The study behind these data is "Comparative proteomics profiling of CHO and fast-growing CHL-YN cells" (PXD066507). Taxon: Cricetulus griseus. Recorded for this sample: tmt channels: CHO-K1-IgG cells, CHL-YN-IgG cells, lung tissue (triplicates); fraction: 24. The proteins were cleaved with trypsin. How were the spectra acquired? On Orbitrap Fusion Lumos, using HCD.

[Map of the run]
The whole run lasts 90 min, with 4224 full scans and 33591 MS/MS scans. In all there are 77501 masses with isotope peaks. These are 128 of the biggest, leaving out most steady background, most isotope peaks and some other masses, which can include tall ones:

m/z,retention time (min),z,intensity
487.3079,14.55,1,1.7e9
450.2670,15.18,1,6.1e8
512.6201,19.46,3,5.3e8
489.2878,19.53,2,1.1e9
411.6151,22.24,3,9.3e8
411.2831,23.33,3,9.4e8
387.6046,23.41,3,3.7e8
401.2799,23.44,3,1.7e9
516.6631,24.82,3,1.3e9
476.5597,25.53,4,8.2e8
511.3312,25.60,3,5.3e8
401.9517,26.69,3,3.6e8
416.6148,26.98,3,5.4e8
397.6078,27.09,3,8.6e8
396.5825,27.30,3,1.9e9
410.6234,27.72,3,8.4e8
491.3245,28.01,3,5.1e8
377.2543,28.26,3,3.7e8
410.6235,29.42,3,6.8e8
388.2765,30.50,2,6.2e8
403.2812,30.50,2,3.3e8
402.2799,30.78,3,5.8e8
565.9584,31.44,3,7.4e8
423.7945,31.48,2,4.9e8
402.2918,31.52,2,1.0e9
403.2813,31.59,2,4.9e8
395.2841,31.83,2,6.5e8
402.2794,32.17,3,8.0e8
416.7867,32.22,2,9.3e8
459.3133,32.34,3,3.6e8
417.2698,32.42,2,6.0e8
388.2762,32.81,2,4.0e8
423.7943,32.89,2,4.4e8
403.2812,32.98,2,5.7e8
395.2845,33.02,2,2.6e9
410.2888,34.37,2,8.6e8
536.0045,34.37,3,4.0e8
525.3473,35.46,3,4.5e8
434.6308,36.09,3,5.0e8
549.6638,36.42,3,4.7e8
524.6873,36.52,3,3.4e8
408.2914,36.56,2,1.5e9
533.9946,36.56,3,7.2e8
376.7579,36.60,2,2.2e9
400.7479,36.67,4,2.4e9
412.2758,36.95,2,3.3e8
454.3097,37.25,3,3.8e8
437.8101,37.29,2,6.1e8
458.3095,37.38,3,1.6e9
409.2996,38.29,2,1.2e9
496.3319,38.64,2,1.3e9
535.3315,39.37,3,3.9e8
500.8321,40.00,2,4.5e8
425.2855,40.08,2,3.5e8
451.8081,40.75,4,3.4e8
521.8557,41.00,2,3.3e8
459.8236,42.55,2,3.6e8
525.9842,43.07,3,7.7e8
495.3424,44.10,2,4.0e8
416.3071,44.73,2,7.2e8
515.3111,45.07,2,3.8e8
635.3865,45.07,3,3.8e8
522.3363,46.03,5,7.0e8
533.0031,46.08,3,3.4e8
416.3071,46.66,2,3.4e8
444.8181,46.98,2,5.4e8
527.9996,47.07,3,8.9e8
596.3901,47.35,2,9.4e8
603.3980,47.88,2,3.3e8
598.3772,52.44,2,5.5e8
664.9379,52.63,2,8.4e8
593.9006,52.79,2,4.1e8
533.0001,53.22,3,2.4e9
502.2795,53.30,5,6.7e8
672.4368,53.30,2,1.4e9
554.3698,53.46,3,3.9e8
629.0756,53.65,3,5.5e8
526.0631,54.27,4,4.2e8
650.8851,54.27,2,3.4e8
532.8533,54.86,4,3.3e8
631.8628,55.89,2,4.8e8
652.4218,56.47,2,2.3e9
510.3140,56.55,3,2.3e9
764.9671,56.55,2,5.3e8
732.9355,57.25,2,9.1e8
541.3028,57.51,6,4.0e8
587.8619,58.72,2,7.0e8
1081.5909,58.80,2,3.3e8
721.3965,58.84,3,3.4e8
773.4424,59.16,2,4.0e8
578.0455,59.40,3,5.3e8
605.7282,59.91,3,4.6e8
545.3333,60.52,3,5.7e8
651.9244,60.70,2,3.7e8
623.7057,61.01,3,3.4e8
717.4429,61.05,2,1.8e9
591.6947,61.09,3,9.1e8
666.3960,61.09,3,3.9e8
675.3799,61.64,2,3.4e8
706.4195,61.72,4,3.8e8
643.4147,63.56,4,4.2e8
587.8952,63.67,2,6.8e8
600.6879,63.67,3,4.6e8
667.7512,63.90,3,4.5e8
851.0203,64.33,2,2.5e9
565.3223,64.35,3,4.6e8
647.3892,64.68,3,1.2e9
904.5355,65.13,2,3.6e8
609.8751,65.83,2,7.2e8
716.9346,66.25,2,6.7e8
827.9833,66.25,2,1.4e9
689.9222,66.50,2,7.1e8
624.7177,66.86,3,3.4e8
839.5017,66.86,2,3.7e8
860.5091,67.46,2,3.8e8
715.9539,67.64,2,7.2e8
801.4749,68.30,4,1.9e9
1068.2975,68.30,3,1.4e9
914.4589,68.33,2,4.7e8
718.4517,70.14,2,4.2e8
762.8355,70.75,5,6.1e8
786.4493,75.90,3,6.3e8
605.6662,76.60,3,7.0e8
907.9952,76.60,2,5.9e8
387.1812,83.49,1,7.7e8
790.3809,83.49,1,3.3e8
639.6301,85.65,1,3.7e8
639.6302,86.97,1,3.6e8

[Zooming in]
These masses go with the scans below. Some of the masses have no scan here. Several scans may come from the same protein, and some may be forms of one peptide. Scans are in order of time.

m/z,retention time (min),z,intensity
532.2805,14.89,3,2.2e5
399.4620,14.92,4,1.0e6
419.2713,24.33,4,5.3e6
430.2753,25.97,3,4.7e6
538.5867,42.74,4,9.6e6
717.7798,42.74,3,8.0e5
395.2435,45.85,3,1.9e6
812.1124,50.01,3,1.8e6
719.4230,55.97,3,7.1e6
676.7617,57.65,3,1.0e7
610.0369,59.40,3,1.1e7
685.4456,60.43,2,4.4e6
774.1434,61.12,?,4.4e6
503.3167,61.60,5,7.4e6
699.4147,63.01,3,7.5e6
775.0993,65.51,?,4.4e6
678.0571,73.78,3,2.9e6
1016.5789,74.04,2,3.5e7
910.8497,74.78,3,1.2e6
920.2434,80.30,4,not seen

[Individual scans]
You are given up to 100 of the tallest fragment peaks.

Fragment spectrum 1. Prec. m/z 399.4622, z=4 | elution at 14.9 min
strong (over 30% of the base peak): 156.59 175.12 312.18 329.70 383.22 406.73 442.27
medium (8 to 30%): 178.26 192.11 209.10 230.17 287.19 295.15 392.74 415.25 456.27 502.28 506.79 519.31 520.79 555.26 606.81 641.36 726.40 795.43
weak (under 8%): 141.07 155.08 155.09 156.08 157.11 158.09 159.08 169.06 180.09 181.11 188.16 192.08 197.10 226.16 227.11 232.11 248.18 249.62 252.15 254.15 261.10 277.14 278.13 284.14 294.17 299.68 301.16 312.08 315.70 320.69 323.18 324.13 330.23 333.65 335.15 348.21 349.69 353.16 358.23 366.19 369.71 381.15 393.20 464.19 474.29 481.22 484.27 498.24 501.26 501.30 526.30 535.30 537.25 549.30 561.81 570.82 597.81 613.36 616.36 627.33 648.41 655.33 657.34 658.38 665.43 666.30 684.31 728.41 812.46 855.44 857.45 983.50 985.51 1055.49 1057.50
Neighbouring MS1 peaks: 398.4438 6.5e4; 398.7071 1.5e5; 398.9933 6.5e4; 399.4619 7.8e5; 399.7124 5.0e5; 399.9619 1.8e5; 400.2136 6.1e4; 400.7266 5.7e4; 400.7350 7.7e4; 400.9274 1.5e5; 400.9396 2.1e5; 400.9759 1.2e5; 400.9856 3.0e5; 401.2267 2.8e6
Peak assignments:
m/z 175.12: y1
m/z 312.18: y2
m/z 156.59: y2^2+
m/z 383.22: y3
m/z 192.11: y3^2+
m/z 498.24: y4
m/z 249.62: y4^2+
m/z 555.26: y5
m/z 684.31: y6
m/z 287.19: b1
m/z 358.23: b2
m/z 415.25: b3
m/z 502.28: b4
m/z 658.38: b5
m/z 329.70: b5^2+
m/z 812.46: b7
m/z 406.73: b7^2+
m/z 456.27: b8^2+
m/z 520.79: b9^2+
m/z 549.30: b10^2+
m/z 606.81: b11^2+
m/z 157.11: y1-H2O
m/z 158.09: y1-NH3
m/z 294.17: y2-H2O
m/z 295.15: y2-NH3
m/z 366.19: y3-NH3
m/z 481.22: y4-NH3
m/z 537.25: y5-H2O
m/z 666.30: y6-H2O
m/z 333.65: y6-H2O^2+
m/z 484.27: b4-H2O
m/z 641.36: b5-NH3
m/z 320.69: b5-H2O^2+
m/z 369.71: b6-NH3^2+
m/z 795.43: b7-NH3
m/z 597.81: b11-H2O^2+
m/z 330.23: a2
m/z 474.29: a4
m/z 155.08: PG internal
m/z 181.11: AH-CO internal
m/z 209.10: AH internal
m/z 254.15: PGV internal
m/z 301.16: GSR internal
m/z 324.13: DAH internal
m/z 381.15: GDAH internal
m/z 230.17: tag ion
Peptide matches:
1) (+229.16)-GAGSRPGVEGDAHR	firm
Source protein: Dihydropyrimidinase-like 3 (Dpysl3, A0A8C2M2W3)

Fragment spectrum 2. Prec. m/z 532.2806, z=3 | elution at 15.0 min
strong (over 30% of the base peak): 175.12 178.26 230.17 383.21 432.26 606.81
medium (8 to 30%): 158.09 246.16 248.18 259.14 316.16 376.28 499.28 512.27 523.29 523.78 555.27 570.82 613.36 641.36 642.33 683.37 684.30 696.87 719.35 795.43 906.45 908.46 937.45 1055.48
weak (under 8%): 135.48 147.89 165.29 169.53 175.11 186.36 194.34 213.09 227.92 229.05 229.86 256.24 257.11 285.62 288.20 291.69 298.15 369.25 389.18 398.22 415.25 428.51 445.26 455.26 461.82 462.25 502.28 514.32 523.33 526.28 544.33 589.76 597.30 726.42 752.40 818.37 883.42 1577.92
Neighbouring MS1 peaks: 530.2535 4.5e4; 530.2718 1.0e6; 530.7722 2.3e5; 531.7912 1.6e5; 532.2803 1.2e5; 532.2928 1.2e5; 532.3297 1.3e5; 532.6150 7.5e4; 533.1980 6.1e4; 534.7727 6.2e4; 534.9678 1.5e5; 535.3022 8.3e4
The same neutral mass as scan 1, in a different charge state and at about the same time. Shared peaks include scan 1's b3, b4, b11^2+, y1, y3, y5 and y6.
Peak assignments:
m/z 175.12: y1
m/z 383.21: y3
m/z 555.27: y5
m/z 684.30: y6
m/z 937.45: y9
m/z 415.25: b3
m/z 502.28: b4
m/z 606.81: b11^2+
m/z 642.33: b12^2+
m/z 158.09: y1-NH3
m/z 641.36: b5-NH3
m/z 795.43: b7-NH3
m/z 398.22: b7-NH3^2+
m/z 526.28: precursor-H2O^3+
m/z 230.17: tag ion
Peptide matches:
1) (+229.16)-GAGSRPGVEGDAHR	firm
Source protein: Dihydropyrimidinase-like 3 (Dpysl3, A0A8C2M2W3)

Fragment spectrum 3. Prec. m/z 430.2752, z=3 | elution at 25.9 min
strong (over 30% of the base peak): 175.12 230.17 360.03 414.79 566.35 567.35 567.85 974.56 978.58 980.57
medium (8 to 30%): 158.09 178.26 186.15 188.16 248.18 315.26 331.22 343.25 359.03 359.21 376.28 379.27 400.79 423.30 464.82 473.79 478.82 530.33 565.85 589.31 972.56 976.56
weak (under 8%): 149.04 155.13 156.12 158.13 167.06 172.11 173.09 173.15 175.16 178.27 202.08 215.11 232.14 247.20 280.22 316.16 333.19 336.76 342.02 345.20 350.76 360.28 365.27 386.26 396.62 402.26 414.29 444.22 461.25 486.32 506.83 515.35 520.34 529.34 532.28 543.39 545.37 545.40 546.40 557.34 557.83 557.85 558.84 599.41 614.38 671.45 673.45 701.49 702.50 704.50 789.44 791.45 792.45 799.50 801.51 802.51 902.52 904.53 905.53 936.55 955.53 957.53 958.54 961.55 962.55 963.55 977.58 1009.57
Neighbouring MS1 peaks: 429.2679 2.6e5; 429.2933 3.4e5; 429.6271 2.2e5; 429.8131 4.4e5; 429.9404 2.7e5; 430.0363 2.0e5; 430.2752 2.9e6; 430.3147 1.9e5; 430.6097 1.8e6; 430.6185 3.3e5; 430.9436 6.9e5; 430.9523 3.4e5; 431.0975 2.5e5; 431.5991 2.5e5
Peak assignments:
m/z 175.12: y1
m/z 232.14: y2
m/z 333.19: y3
m/z 461.25: y4
m/z 532.28: y5
m/z 589.31: y6
m/z 473.79: y7^2+
m/z 343.25: b1
m/z 350.76: b2^2+
m/z 379.27: b3^2+
m/z 414.79: b4^2+
m/z 478.82: b5^2+
m/z 529.34: b6^2+
m/z 557.85: b7^2+
m/z 158.09: y1-NH3
m/z 215.11: y2-NH3
m/z 316.16: y3-NH3
m/z 444.22: y4-NH3
m/z 520.34: b6-H2O^2+
m/z 315.26: a1
m/z 486.32: K(+229.16)GA internal
m/z 614.38: K(+229.16)GAQ internal
m/z 230.17: tag ion
Peptide matches:
1) (+229.16)-LK(+229.16)GAQTGR	firm
Source protein: V-type proton ATPase subunit D (I79_004074, G3H1M5)

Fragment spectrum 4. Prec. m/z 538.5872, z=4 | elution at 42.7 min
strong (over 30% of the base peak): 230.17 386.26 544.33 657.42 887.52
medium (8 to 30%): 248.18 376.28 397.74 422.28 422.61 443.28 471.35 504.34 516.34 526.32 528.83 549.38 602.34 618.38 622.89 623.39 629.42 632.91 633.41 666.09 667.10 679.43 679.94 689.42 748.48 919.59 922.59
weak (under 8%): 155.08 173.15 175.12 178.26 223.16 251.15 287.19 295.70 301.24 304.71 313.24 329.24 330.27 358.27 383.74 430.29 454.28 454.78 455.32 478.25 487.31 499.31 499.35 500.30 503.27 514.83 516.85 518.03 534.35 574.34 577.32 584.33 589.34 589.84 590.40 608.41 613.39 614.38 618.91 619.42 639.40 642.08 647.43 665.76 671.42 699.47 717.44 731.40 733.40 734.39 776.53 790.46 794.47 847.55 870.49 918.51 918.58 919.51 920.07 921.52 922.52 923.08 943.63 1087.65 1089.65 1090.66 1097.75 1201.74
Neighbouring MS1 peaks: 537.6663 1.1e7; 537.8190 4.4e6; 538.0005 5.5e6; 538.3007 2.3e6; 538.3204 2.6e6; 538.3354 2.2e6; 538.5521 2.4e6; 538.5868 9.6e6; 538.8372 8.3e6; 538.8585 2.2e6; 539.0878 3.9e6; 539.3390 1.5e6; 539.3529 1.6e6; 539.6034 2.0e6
Peak assignments:
m/z 376.28: y1
m/z 504.34: y2
m/z 618.38: y3
m/z 689.42: y4
m/z 790.46: y5
m/z 887.52: y6
m/z 622.89: y7^2+
m/z 679.43: y8^2+
m/z 287.19: b1
m/z 386.26: b2
m/z 443.28: b3
m/z 544.33: b4
m/z 657.42: b5
m/z 794.47: b6
m/z 397.74: b6^2+
m/z 454.28: b7^2+
m/z 632.91: b8^2+
m/z 422.28: b8^3+
m/z 487.31: y2-NH3
m/z 870.49: y6-NH3
m/z 526.32: b4-H2O
m/z 639.40: b5-H2O
m/z 358.27: a2
m/z 516.34: a4
m/z 629.42: a5
m/z 608.41: HLK(+229.16) internal
m/z 230.17: tag ion
m/z 454.78: b7^2+ 13C
m/z 623.39: y7^2+ 13C
Peptide matches:
1) (+229.16)-GVGTLHLK(+229.16)PTANQK(+229.16)	firm
Source protein: Nuclear pore complex protein Nup50 (Nup50, A0A3L7IAH2)

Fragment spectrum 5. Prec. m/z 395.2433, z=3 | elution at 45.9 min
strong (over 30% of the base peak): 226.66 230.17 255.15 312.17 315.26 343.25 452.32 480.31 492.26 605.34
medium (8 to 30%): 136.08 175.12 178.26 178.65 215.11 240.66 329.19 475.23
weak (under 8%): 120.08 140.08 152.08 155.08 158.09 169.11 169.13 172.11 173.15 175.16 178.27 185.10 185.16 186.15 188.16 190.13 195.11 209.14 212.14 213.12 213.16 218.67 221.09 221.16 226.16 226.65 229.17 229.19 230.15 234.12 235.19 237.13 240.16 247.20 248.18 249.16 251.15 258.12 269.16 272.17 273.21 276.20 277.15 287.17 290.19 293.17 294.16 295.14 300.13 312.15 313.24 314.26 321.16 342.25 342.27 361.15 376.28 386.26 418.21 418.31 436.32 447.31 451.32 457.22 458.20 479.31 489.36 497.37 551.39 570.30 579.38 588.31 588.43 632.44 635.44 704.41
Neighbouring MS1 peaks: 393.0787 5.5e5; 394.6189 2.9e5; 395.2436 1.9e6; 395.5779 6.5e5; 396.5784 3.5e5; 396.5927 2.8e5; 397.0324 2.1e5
Peak assignments:
m/z 175.12: y1
m/z 272.17: y2
m/z 329.19: y3
m/z 492.26: y4
m/z 605.34: y5
m/z 704.41: y6
m/z 343.25: b1
m/z 480.31: b2
m/z 240.66: b2^2+
m/z 579.38: b3
m/z 290.19: b3^2+
m/z 158.09: y1-NH3
m/z 255.15: y2-NH3
m/z 312.17: y3-NH3
m/z 475.23: y4-NH3
m/z 588.31: y5-NH3
m/z 315.26: a1
m/z 452.32: a2
m/z 551.39: a3
m/z 155.08: GP internal
m/z 185.16: VL-CO internal
m/z 209.14: HV-CO internal
m/z 213.16: VL internal
m/z 221.09: YG internal
m/z 237.13: HV internal
m/z 249.16: LY-CO internal
m/z 277.15: LY internal
m/z 136.08: immonium Y
m/z 230.17: tag ion
Peptide matches:
1) (+229.16)-LHVLYGPR	firm
Source protein: Intercellular adhesion molecule 1 (ICAM1, Q9ERF7)

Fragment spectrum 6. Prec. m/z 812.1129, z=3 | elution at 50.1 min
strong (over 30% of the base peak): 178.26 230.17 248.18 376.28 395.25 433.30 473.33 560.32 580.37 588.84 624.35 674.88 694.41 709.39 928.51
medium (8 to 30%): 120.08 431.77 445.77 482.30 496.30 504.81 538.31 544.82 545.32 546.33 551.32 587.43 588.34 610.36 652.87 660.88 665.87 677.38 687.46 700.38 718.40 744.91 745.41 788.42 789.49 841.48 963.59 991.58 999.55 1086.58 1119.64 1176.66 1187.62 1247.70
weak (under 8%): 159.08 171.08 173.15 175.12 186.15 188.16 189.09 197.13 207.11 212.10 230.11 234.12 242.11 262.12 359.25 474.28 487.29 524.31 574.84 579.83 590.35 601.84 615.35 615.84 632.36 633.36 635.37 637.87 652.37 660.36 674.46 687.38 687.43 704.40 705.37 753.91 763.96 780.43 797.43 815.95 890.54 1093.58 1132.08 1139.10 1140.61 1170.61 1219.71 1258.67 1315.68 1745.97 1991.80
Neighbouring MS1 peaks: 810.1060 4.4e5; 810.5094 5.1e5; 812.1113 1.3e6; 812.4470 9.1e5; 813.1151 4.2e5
Peak assignments:
m/z 376.28: y1
m/z 433.30: y2
m/z 580.37: y3
m/z 694.41: y4
m/z 841.48: y5
m/z 928.51: y6
m/z 999.55: y7
m/z 1086.58: y8
m/z 1187.62: y9
m/z 1258.67: y10
m/z 1315.68: y11
m/z 587.43: b1
m/z 674.46: b2
m/z 789.49: b3
m/z 395.25: b3^2+
m/z 890.54: b4
m/z 445.77: b4^2+
m/z 991.58: b5
m/z 496.30: b5^2+
m/z 1119.64: b6
m/z 560.32: b6^2+
m/z 1176.66: b7
m/z 588.84: b7^2+
m/z 1247.70: b8
m/z 624.35: b8^2+
m/z 674.88: b9^2+
m/z 718.40: b10^2+
m/z 753.91: b11^2+
m/z 797.43: b12^2+
m/z 677.38: y4-NH3
m/z 1170.61: y9-NH3
m/z 487.29: b5-H2O^2+
m/z 551.32: b6-H2O^2+
m/z 579.83: b7-H2O^2+
m/z 615.35: b8-H2O^2+
m/z 615.84: b8-NH3^2+
m/z 665.87: b9-H2O^2+
m/z 709.39: b10-H2O^2+
m/z 744.91: b11-H2O^2+
m/z 745.41: b11-NH3^2+
m/z 788.42: b12-H2O^2+
m/z 963.59: a5
m/z 1219.71: a8
m/z 159.08: SA internal
m/z 171.08: TS-H2O internal
m/z 189.09: TS internal
m/z 212.10: TQ-H2O internal
m/z 230.11: TQ internal
m/z 234.12: FN-CO internal
m/z 262.12: FN internal
m/z 120.08: immonium F
m/z 230.17: tag ion
Peptide matches:
1) (+229.16)-K(+229.16)SDTTQGATSASFNFGK(+229.16)	firm
Source protein: Nuclear pore complex protein Nup50 (Nup50, A0A3L7IAH2)

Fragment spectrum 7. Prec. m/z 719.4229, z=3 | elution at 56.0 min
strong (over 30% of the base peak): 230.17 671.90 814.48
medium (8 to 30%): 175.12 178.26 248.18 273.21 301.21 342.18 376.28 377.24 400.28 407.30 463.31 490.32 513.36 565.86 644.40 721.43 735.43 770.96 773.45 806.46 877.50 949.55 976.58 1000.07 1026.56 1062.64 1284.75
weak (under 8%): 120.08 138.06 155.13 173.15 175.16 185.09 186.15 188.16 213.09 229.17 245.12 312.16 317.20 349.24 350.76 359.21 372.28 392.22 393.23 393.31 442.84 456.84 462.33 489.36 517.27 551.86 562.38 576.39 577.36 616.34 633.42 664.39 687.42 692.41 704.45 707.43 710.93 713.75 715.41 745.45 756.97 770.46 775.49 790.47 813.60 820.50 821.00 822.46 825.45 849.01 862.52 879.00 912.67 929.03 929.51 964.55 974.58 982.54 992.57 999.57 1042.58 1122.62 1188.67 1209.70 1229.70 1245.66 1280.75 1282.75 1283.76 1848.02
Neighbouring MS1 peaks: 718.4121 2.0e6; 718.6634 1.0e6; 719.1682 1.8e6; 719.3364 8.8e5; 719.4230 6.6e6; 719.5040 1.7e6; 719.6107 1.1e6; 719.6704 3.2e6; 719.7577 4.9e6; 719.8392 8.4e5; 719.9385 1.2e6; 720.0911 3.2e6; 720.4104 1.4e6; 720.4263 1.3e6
Peak assignments:
m/z 175.12: y1
m/z 359.21: y3
m/z 517.27: y5
m/z 616.34: y6
m/z 715.41: y7
m/z 814.48: y8
m/z 929.51: y9
m/z 1026.56: y10
m/z 692.41: y11^2+
m/z 822.46: y13^2+
m/z 879.00: y14^2+
m/z 301.21: b1
m/z 400.28: b2
m/z 513.36: b3
m/z 644.40: b4
m/z 773.45: b5
m/z 565.86: b6^2+
m/z 671.90: b8^2+
m/z 721.43: b9^2+
m/z 770.96: b10^2+
m/z 820.50: b11^2+
m/z 849.01: b12^2+
m/z 245.12: y2-NH3
m/z 342.18: y3-NH3
m/z 273.21: a1
m/z 372.28: a2
m/z 745.45: a5
m/z 713.75: precursor-NH3^3+
m/z 312.16: PDV internal
m/z 230.17: tag ion
m/z 821.00: b11^2+ 13C
Peptide matches:
1) (+229.16)-AVLMEK(+229.16)PDVVVGTPSR	firm
Source protein: Probable ATP-dependent RNA helicase DDX56 (Ddx56, G3HMB1)
Likely co-fragmented peptide: (+229.16)-FLSSAAAVSK(+229.16), 2+, precursor 719.94. Ions: y1 376.28, y2 463.31, b2 490.32, y3 562.38, b3 577.36, y4 633.42, b4 664.39, y5 704.45, b5 735.43, y6 775.49, b6 806.46, y7 862.52, b7 877.50, y8 949.55, b8 976.58, y9 1062.64

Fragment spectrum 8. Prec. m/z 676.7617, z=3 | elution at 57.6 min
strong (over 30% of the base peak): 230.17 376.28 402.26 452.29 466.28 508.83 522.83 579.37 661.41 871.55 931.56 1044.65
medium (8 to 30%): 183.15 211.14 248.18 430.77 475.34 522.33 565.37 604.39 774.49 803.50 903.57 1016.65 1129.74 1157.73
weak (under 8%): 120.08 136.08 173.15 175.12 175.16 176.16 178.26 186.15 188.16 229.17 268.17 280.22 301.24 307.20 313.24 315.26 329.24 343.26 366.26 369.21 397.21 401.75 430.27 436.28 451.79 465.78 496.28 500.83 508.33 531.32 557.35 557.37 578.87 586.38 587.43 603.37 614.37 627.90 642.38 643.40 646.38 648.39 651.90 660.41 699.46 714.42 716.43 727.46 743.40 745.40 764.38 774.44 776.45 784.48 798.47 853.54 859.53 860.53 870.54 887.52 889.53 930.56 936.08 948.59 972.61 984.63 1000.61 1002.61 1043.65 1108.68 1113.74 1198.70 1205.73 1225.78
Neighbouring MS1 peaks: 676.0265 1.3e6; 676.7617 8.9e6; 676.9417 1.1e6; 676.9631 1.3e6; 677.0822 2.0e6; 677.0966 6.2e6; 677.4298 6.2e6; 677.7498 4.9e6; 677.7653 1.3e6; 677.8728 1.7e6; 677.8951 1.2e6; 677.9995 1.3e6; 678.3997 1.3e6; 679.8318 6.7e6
Peak assignments:
m/z 376.28: y1
m/z 475.34: y2
m/z 604.39: y3
m/z 661.41: y4
m/z 774.49: y5
m/z 871.55: y6
m/z 436.28: y6^2+
m/z 984.63: y7
m/z 1225.78: y10
m/z 587.43: b1
m/z 803.50: b3
m/z 402.26: b3^2+
m/z 860.53: b4
m/z 430.77: b4^2+
m/z 931.56: b5
m/z 466.28: b5^2+
m/z 1044.65: b6
m/z 522.83: b6^2+
m/z 1157.73: b7
m/z 579.37: b7^2+
m/z 627.90: b8^2+
m/z 586.38: y3-H2O
m/z 643.40: y4-H2O
m/z 853.54: y6-H2O
m/z 903.57: a5
m/z 1016.65: a6
m/z 1129.74: a7
m/z 183.15: LP-CO internal
m/z 211.14: LP internal
m/z 268.17: PIG internal
m/z 397.21: PIGE internal
m/z 496.28: PIGEV internal
m/z 230.17: tag ion
Peptide matches:
1) (+229.16)-K(+229.16)TDGALLPIGEVK(+229.16)	firm
Source protein: Intercellular adhesion molecule 1 (ICAM1, Q9ERF7)
Likely co-fragmented peptide: (+229.16)-VLDGIPPPYDK(+229.16)K(+229.16), 3+, precursor 677.08. Ions: b3 557.35, b4 614.37, b5 727.46, y5 1108.68, y6 1205.73

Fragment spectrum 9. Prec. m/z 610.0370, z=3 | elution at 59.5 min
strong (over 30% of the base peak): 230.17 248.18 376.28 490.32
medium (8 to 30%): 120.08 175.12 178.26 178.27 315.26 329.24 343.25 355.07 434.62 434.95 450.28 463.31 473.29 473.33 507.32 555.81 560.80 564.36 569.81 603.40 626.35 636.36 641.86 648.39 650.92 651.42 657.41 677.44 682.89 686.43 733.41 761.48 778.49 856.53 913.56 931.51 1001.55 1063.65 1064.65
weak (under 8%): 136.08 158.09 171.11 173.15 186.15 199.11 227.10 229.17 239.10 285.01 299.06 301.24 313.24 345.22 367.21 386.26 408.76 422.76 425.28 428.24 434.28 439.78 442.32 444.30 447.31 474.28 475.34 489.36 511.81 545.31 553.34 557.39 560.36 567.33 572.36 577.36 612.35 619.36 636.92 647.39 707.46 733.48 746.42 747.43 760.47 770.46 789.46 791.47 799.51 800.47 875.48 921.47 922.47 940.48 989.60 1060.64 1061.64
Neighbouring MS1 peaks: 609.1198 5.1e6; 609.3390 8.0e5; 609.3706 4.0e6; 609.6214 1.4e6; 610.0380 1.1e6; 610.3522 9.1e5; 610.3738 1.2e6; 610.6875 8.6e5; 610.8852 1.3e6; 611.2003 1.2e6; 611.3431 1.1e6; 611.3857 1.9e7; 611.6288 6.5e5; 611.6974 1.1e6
Peak assignments:
m/z 376.28: y1
m/z 463.31: y2
m/z 564.36: y3
m/z 677.44: y4
m/z 778.49: y5
m/z 636.36: y10^2+
m/z 343.25: b1
m/z 444.30: b2
m/z 557.39: b3
m/z 686.43: b4
m/z 799.51: b5
m/z 856.53: b6
m/z 913.56: b7
m/z 760.47: y5-H2O
m/z 567.33: b9-H2O^2+
m/z 315.26: a1
m/z 230.17: tag ion
Peptide matches:
1) (+229.16)-ITLELGGHTLTSK(+229.16)	firm
Source protein: Intercellular adhesion molecule 1 (ICAM1, Q9ERF7)

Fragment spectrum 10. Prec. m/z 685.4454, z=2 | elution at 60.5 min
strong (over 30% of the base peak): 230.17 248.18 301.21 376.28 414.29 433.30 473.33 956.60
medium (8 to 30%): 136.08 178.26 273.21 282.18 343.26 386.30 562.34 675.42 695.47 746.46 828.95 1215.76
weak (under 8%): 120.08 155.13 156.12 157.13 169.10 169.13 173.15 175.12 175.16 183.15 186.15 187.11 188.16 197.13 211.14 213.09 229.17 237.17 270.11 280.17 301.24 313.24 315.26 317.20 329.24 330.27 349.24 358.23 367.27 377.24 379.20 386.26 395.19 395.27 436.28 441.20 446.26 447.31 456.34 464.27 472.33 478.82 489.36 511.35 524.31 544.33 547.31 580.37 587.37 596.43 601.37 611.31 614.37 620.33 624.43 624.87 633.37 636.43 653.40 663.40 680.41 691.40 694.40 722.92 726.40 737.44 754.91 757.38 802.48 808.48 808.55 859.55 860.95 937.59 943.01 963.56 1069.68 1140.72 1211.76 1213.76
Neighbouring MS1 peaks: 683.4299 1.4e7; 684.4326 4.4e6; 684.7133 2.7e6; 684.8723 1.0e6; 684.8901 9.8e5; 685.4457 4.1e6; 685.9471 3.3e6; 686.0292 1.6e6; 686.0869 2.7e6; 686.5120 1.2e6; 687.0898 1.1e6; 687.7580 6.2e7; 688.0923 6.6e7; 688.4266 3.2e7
Peak assignments:
m/z 376.28: y1
m/z 433.30: y2
m/z 562.34: y3
m/z 675.42: y4
m/z 746.46: y5
m/z 859.55: y6
m/z 956.60: y7
m/z 1069.68: y8
m/z 301.21: b1
m/z 414.29: b2
m/z 511.35: b3
m/z 624.43: b4
m/z 695.47: b5
m/z 808.55: b6
m/z 937.59: b7
m/z 544.33: y3-H2O
m/z 273.21: a1
m/z 386.30: a2
m/z 596.43: a4
m/z 183.15: IP-CO internal
m/z 211.14: IP internal
m/z 282.18: PLA internal
m/z 395.27: IPLA internal
m/z 524.31: PLALE internal
m/z 230.17: tag ion
Peptide matches:
1) (+229.16)-AIPLALEGK(+229.16)	firm
Source protein: Probable ATP-dependent RNA helicase DDX56 (Ddx56, G3HMB1)

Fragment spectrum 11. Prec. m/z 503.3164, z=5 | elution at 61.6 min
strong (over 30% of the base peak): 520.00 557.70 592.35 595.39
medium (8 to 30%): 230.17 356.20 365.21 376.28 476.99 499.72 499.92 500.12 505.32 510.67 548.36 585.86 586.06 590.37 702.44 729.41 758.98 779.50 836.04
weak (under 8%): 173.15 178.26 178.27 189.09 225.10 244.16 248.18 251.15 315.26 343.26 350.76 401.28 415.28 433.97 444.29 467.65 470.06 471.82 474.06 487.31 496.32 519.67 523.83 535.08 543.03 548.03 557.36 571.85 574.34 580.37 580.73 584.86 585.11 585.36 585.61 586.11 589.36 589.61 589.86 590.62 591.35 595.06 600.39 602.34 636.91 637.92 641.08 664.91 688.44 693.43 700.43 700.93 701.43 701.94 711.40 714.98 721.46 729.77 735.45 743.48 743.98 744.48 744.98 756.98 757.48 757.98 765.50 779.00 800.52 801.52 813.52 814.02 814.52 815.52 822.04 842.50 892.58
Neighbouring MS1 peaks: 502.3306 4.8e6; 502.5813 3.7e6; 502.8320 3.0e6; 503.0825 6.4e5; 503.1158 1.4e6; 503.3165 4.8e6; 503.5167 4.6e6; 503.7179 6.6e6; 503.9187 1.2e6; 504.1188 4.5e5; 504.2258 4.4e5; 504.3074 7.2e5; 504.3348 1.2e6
Peak assignments:
m/z 376.28: y1
m/z 505.32: y2
m/z 592.35: y3
m/z 729.41: y4
m/z 365.21: y4^2+
m/z 842.50: y5
m/z 343.26: b1
m/z 350.76: b2^2+
m/z 415.28: b3^2+
m/z 471.82: b4^2+
m/z 433.97: b5^3+
m/z 714.98: b6^2+
m/z 476.99: b6^3+
m/z 779.50: b7^2+
m/z 520.00: b7^3+
m/z 836.04: b8^2+
m/z 557.70: b8^3+
m/z 892.58: b9^2+
m/z 595.39: b9^3+
m/z 641.08: b10^3+
m/z 487.31: y2-H2O
m/z 244.16: y2-H2O^2+
m/z 574.34: y3-H2O
m/z 711.40: y4-H2O
m/z 356.20: y4-H2O^2+
m/z 315.26: a1
m/z 499.72: precursor-H2O^5+
m/z 499.92: precursor-NH3^5+
m/z 225.10: HS internal
m/z 251.15: LH internal
m/z 600.39: K(+229.16)EI internal
m/z 230.17: tag ion
m/z 500.12: precursor-NH3^5+ 13C
Peptide matches:
1) (+229.16)-LK(+229.16)EIK(+229.16)EELLHSEK(+229.16)	firm
Source protein: Probable ATP-dependent RNA helicase DDX56 (Ddx56, G3HMB1)

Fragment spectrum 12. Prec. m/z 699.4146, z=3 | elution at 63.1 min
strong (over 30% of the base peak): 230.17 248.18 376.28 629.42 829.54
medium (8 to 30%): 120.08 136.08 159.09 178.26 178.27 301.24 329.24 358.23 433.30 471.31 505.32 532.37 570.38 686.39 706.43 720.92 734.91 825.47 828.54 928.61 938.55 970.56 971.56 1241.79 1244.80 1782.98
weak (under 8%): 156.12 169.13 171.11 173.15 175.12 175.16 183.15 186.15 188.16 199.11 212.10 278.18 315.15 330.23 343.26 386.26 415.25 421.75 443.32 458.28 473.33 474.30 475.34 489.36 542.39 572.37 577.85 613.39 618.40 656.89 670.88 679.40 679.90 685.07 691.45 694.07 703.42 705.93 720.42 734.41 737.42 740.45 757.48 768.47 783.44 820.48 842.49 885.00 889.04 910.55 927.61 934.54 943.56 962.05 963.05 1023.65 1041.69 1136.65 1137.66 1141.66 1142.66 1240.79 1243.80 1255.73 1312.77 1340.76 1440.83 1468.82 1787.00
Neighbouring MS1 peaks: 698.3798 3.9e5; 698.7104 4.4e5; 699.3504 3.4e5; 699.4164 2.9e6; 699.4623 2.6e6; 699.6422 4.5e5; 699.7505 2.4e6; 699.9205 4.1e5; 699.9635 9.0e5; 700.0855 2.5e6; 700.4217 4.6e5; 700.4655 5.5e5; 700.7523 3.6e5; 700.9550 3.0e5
Peak assignments:
m/z 376.28: y1
m/z 433.30: y2
m/z 532.37: y3
m/z 629.42: y4
m/z 757.48: y5
m/z 943.56: y6
m/z 1141.66: y8
m/z 705.93: y10^2+
m/z 329.24: b1
m/z 458.28: b2
m/z 686.39: b4
m/z 842.49: b5
m/z 421.75: b5^2+
m/z 734.41: b10^2+
m/z 740.45: y5-NH3
m/z 825.47: b5-NH3
m/z 938.55: b6-NH3
m/z 1136.65: b8-NH3
m/z 301.24: a1
m/z 159.09: immonium W
m/z 230.17: tag ion
m/z 1137.66: b8-NH3 13C
m/z 1142.66: y8 13C
Peptide matches:
1) (+229.16)-VELDRLPTWQPVGK(+229.16)	firm
Source protein: Intercellular adhesion molecule 1 (ICAM1, Q9ERF7)

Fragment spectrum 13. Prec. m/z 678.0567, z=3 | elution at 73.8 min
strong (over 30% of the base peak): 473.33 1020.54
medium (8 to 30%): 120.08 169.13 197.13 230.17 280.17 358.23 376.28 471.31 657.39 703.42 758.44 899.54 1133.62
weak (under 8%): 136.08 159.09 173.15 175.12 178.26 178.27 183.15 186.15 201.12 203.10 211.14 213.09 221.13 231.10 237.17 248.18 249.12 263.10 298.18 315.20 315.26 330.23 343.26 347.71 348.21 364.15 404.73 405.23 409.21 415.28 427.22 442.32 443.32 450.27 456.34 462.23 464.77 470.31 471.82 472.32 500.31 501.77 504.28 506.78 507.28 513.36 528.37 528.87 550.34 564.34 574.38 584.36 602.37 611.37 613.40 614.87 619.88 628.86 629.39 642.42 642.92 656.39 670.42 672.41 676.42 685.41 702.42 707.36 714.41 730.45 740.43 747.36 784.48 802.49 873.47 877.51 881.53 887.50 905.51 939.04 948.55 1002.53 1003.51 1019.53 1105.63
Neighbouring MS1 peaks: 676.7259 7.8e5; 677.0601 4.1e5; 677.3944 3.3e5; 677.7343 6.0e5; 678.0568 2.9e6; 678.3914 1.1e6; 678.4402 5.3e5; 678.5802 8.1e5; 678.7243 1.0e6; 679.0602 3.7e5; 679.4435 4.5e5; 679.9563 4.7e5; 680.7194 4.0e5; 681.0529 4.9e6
Peak assignments:
m/z 376.28: y1
m/z 473.33: y2
m/z 237.17: y2^2+
m/z 602.37: y3
m/z 703.42: y4
m/z 802.49: y5
m/z 899.54: y6
m/z 450.27: y6^2+
m/z 358.23: b1
m/z 471.31: b2
m/z 657.39: b3
m/z 758.44: b4
m/z 905.51: b5
m/z 1020.54: b6
m/z 1133.62: b7
m/z 584.36: y3-H2O
m/z 685.41: y4-H2O
m/z 784.48: y5-H2O
m/z 881.53: y6-H2O
m/z 628.86: y9-H2O^2+
m/z 740.43: b4-H2O
m/z 887.50: b5-H2O
m/z 1002.53: b6-H2O
m/z 1003.51: b6-NH3
m/z 330.23: a1
m/z 443.32: a2
m/z 629.39: a3
m/z 730.45: a4
m/z 877.51: a5
m/z 1105.63: a7
m/z 169.13: PV-CO internal
m/z 183.15: LP-CO internal
m/z 197.13: PV internal
m/z 201.12: VT internal
m/z 203.10: TE-CO internal
m/z 211.14: LP internal
m/z 213.09: TE-H2O internal
m/z 221.13: TF-CO internal
m/z 231.10: TE internal
m/z 249.12: TF internal
m/z 263.10: FD internal
m/z 280.17: PVT-H2O internal
m/z 298.18: PVT internal
m/z 364.15: TFD internal
m/z 427.22: PVTE internal
m/z 120.08: immonium F
m/z 159.09: immonium W
m/z 230.17: tag ion
Peptide matches:
1) (+229.16)-QLWTFDLPVTEPK(+229.16)	firm
Source protein: Intercellular adhesion molecule 1 (ICAM1, Q9ERF7)

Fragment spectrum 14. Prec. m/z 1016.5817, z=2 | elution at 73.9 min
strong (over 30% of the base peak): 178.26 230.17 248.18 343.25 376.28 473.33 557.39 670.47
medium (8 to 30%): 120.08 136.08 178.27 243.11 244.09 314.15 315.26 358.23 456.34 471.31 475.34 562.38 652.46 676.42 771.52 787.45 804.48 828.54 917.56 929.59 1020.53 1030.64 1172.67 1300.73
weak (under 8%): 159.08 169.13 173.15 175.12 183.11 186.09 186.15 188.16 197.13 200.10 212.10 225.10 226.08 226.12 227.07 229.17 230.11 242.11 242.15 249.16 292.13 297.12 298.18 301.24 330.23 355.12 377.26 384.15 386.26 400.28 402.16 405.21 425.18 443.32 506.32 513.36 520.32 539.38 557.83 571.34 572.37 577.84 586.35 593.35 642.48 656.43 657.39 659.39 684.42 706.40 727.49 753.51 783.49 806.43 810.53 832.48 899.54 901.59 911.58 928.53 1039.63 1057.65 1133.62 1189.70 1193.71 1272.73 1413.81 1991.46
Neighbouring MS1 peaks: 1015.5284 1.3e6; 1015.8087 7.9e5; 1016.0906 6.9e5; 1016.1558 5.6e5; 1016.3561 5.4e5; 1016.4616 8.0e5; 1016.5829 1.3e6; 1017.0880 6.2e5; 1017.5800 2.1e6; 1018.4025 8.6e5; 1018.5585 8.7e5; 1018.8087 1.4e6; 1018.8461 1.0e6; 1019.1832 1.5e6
The same neutral mass as scan 13, in a different charge state and at about the same time. Recurring here: that scan's b1, b2, b3, b6, b7, y1, y2 and y6.
Peak assignments:
m/z 376.28: y1
m/z 473.33: y2
m/z 899.54: y6
m/z 358.23: b1
m/z 471.31: b2
m/z 657.39: b3
m/z 1020.53: b6
m/z 1133.62: b7
m/z 330.23: a1
m/z 120.08: immonium F
m/z 230.17: tag ion
Peptide matches:
1) (+229.16)-QLWTFDLPVTEPK(+229.16)	good
Source protein: Intercellular adhesion molecule 1 (ICAM1, Q9ERF7)

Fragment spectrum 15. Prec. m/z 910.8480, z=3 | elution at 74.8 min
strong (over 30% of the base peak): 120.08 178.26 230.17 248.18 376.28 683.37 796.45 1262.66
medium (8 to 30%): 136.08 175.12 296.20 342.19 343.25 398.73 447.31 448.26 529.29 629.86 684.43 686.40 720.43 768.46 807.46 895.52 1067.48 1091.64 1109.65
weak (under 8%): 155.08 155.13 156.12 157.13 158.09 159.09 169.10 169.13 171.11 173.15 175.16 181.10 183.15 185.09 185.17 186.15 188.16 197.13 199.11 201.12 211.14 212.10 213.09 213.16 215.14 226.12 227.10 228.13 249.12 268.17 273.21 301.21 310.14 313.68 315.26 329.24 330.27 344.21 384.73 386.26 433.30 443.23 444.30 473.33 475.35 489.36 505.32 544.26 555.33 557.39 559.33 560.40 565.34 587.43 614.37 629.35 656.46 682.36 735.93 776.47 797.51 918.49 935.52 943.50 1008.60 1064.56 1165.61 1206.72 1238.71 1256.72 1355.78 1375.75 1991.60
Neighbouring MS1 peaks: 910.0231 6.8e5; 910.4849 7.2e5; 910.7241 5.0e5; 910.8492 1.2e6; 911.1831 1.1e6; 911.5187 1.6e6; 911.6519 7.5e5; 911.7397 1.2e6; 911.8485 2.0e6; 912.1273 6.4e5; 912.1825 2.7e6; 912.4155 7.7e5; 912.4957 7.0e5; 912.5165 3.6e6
Peak assignments:
m/z 376.28: y1
m/z 447.31: y2
m/z 560.40: y3
m/z 720.43: y4
m/z 807.46: y5
m/z 935.52: y6
m/z 1064.56: y7
m/z 1165.61: y8
m/z 1262.66: y9
m/z 1375.75: y10
m/z 301.21: b1
m/z 529.29: b3
m/z 683.37: b5
m/z 796.45: b6
m/z 895.52: b7
m/z 1008.60: b8
m/z 1109.65: b9
m/z 1256.72: b10
m/z 1355.78: b11
m/z 918.49: y6-NH3
m/z 1091.64: b9-H2O
m/z 1238.71: b10-H2O
m/z 273.21: a1
m/z 768.46: a6
m/z 268.17: PGI internal
m/z 120.08: immonium F
m/z 230.17: tag ion
Peptide matches:
1) (+229.16)-ANNPGIVLTFVLPTEQSC(+57.02)LAK(+229.16)	firm
Source protein: Probable ATP-dependent RNA helicase DDX56 (Ddx56, G3HMB1)

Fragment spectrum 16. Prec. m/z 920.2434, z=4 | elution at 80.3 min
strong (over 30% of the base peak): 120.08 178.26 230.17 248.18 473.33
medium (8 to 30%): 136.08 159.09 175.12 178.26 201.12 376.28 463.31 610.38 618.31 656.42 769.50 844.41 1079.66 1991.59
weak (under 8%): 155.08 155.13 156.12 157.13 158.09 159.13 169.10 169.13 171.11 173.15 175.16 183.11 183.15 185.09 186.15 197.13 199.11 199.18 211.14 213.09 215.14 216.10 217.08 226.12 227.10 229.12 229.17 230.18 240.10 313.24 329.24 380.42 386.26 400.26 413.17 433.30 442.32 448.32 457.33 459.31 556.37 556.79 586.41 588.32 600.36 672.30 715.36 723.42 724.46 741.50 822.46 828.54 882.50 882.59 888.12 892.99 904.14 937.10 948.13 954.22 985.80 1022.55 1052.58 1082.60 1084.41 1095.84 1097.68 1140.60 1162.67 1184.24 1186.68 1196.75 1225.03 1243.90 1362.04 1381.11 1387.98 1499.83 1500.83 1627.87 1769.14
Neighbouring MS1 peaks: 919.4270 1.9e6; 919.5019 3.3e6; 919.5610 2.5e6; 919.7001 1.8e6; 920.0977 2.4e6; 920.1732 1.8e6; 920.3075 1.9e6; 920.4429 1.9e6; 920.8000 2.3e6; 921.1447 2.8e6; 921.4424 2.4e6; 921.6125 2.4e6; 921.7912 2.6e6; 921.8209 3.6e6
Peak assignments: -
Peptide matches: no peptide assigned

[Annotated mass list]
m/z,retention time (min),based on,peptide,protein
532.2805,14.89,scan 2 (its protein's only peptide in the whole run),(+229.16)-GAGSRPGVEGDAHR,Dpysl3 (rests on one peptide)
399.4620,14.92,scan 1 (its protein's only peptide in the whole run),(+229.16)-GAGSRPGVEGDAHR,Dpysl3 (rests on one peptide)
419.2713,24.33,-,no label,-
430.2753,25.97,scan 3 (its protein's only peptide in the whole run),(+229.16)-LK(+229.16)GAQTGR,V-type proton ATPase subunit D (G3H1M5) (rests on one peptide)
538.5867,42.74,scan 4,(+229.16)-GVGTLHLK(+229.16)PTANQK(+229.16),Nup50
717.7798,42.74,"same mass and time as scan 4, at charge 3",(+229.16)-GVGTLHLK(+229.16)PTANQK(+229.16),Nup50
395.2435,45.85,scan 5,(+229.16)-LHVLYGPR,ICAM1
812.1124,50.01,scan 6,(+229.16)-K(+229.16)SDTTQGATSASFNFGK(+229.16),Nup50
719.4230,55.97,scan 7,(+229.16)-AVLMEK(+229.16)PDVVVGTPSR,Ddx56
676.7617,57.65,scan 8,(+229.16)-K(+229.16)TDGALLPIGEVK(+229.16),ICAM1
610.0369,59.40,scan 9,(+229.16)-ITLELGGHTLTSK(+229.16),ICAM1
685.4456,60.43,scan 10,(+229.16)-AIPLALEGK(+229.16),Ddx56
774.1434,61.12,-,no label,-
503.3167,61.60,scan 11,(+229.16)-LK(+229.16)EIK(+229.16)EELLHSEK(+229.16),Ddx56
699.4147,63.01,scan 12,(+229.16)-VELDRLPTWQPVGK(+229.16),ICAM1
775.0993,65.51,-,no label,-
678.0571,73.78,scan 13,(+229.16)-QLWTFDLPVTEPK(+229.16),ICAM1
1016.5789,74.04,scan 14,(+229.16)-QLWTFDLPVTEPK(+229.16),ICAM1
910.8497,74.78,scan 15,(+229.16)-ANNPGIVLTFVLPTEQSC(+57.02)LAK(+229.16),Ddx56
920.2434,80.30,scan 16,no label,-

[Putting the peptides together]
- Scans 4 and 6: 2 peptides of Nuclear pore complex protein Nup50 (Nup50, A0A3L7IAH2). These scans cover residues 258-274 and 378-391 of its 469 residues.
- Scans 5, 8, 9, 12, 13 and 14: 5 peptides of Intercellular adhesion molecule 1 (ICAM1, Q9ERF7). These scans cover residues 115-128, 210-222, 252-264, 386-393 and 430-442 of its 527 residues.
- Scans 7, 10, 11 and 15: 4 peptides of Probable ATP-dependent RNA helicase DDX56 (Ddx56, G3HMB1). These scans cover residues 37-45, 129-144, 379-399 and 446-458 of its 545 residues.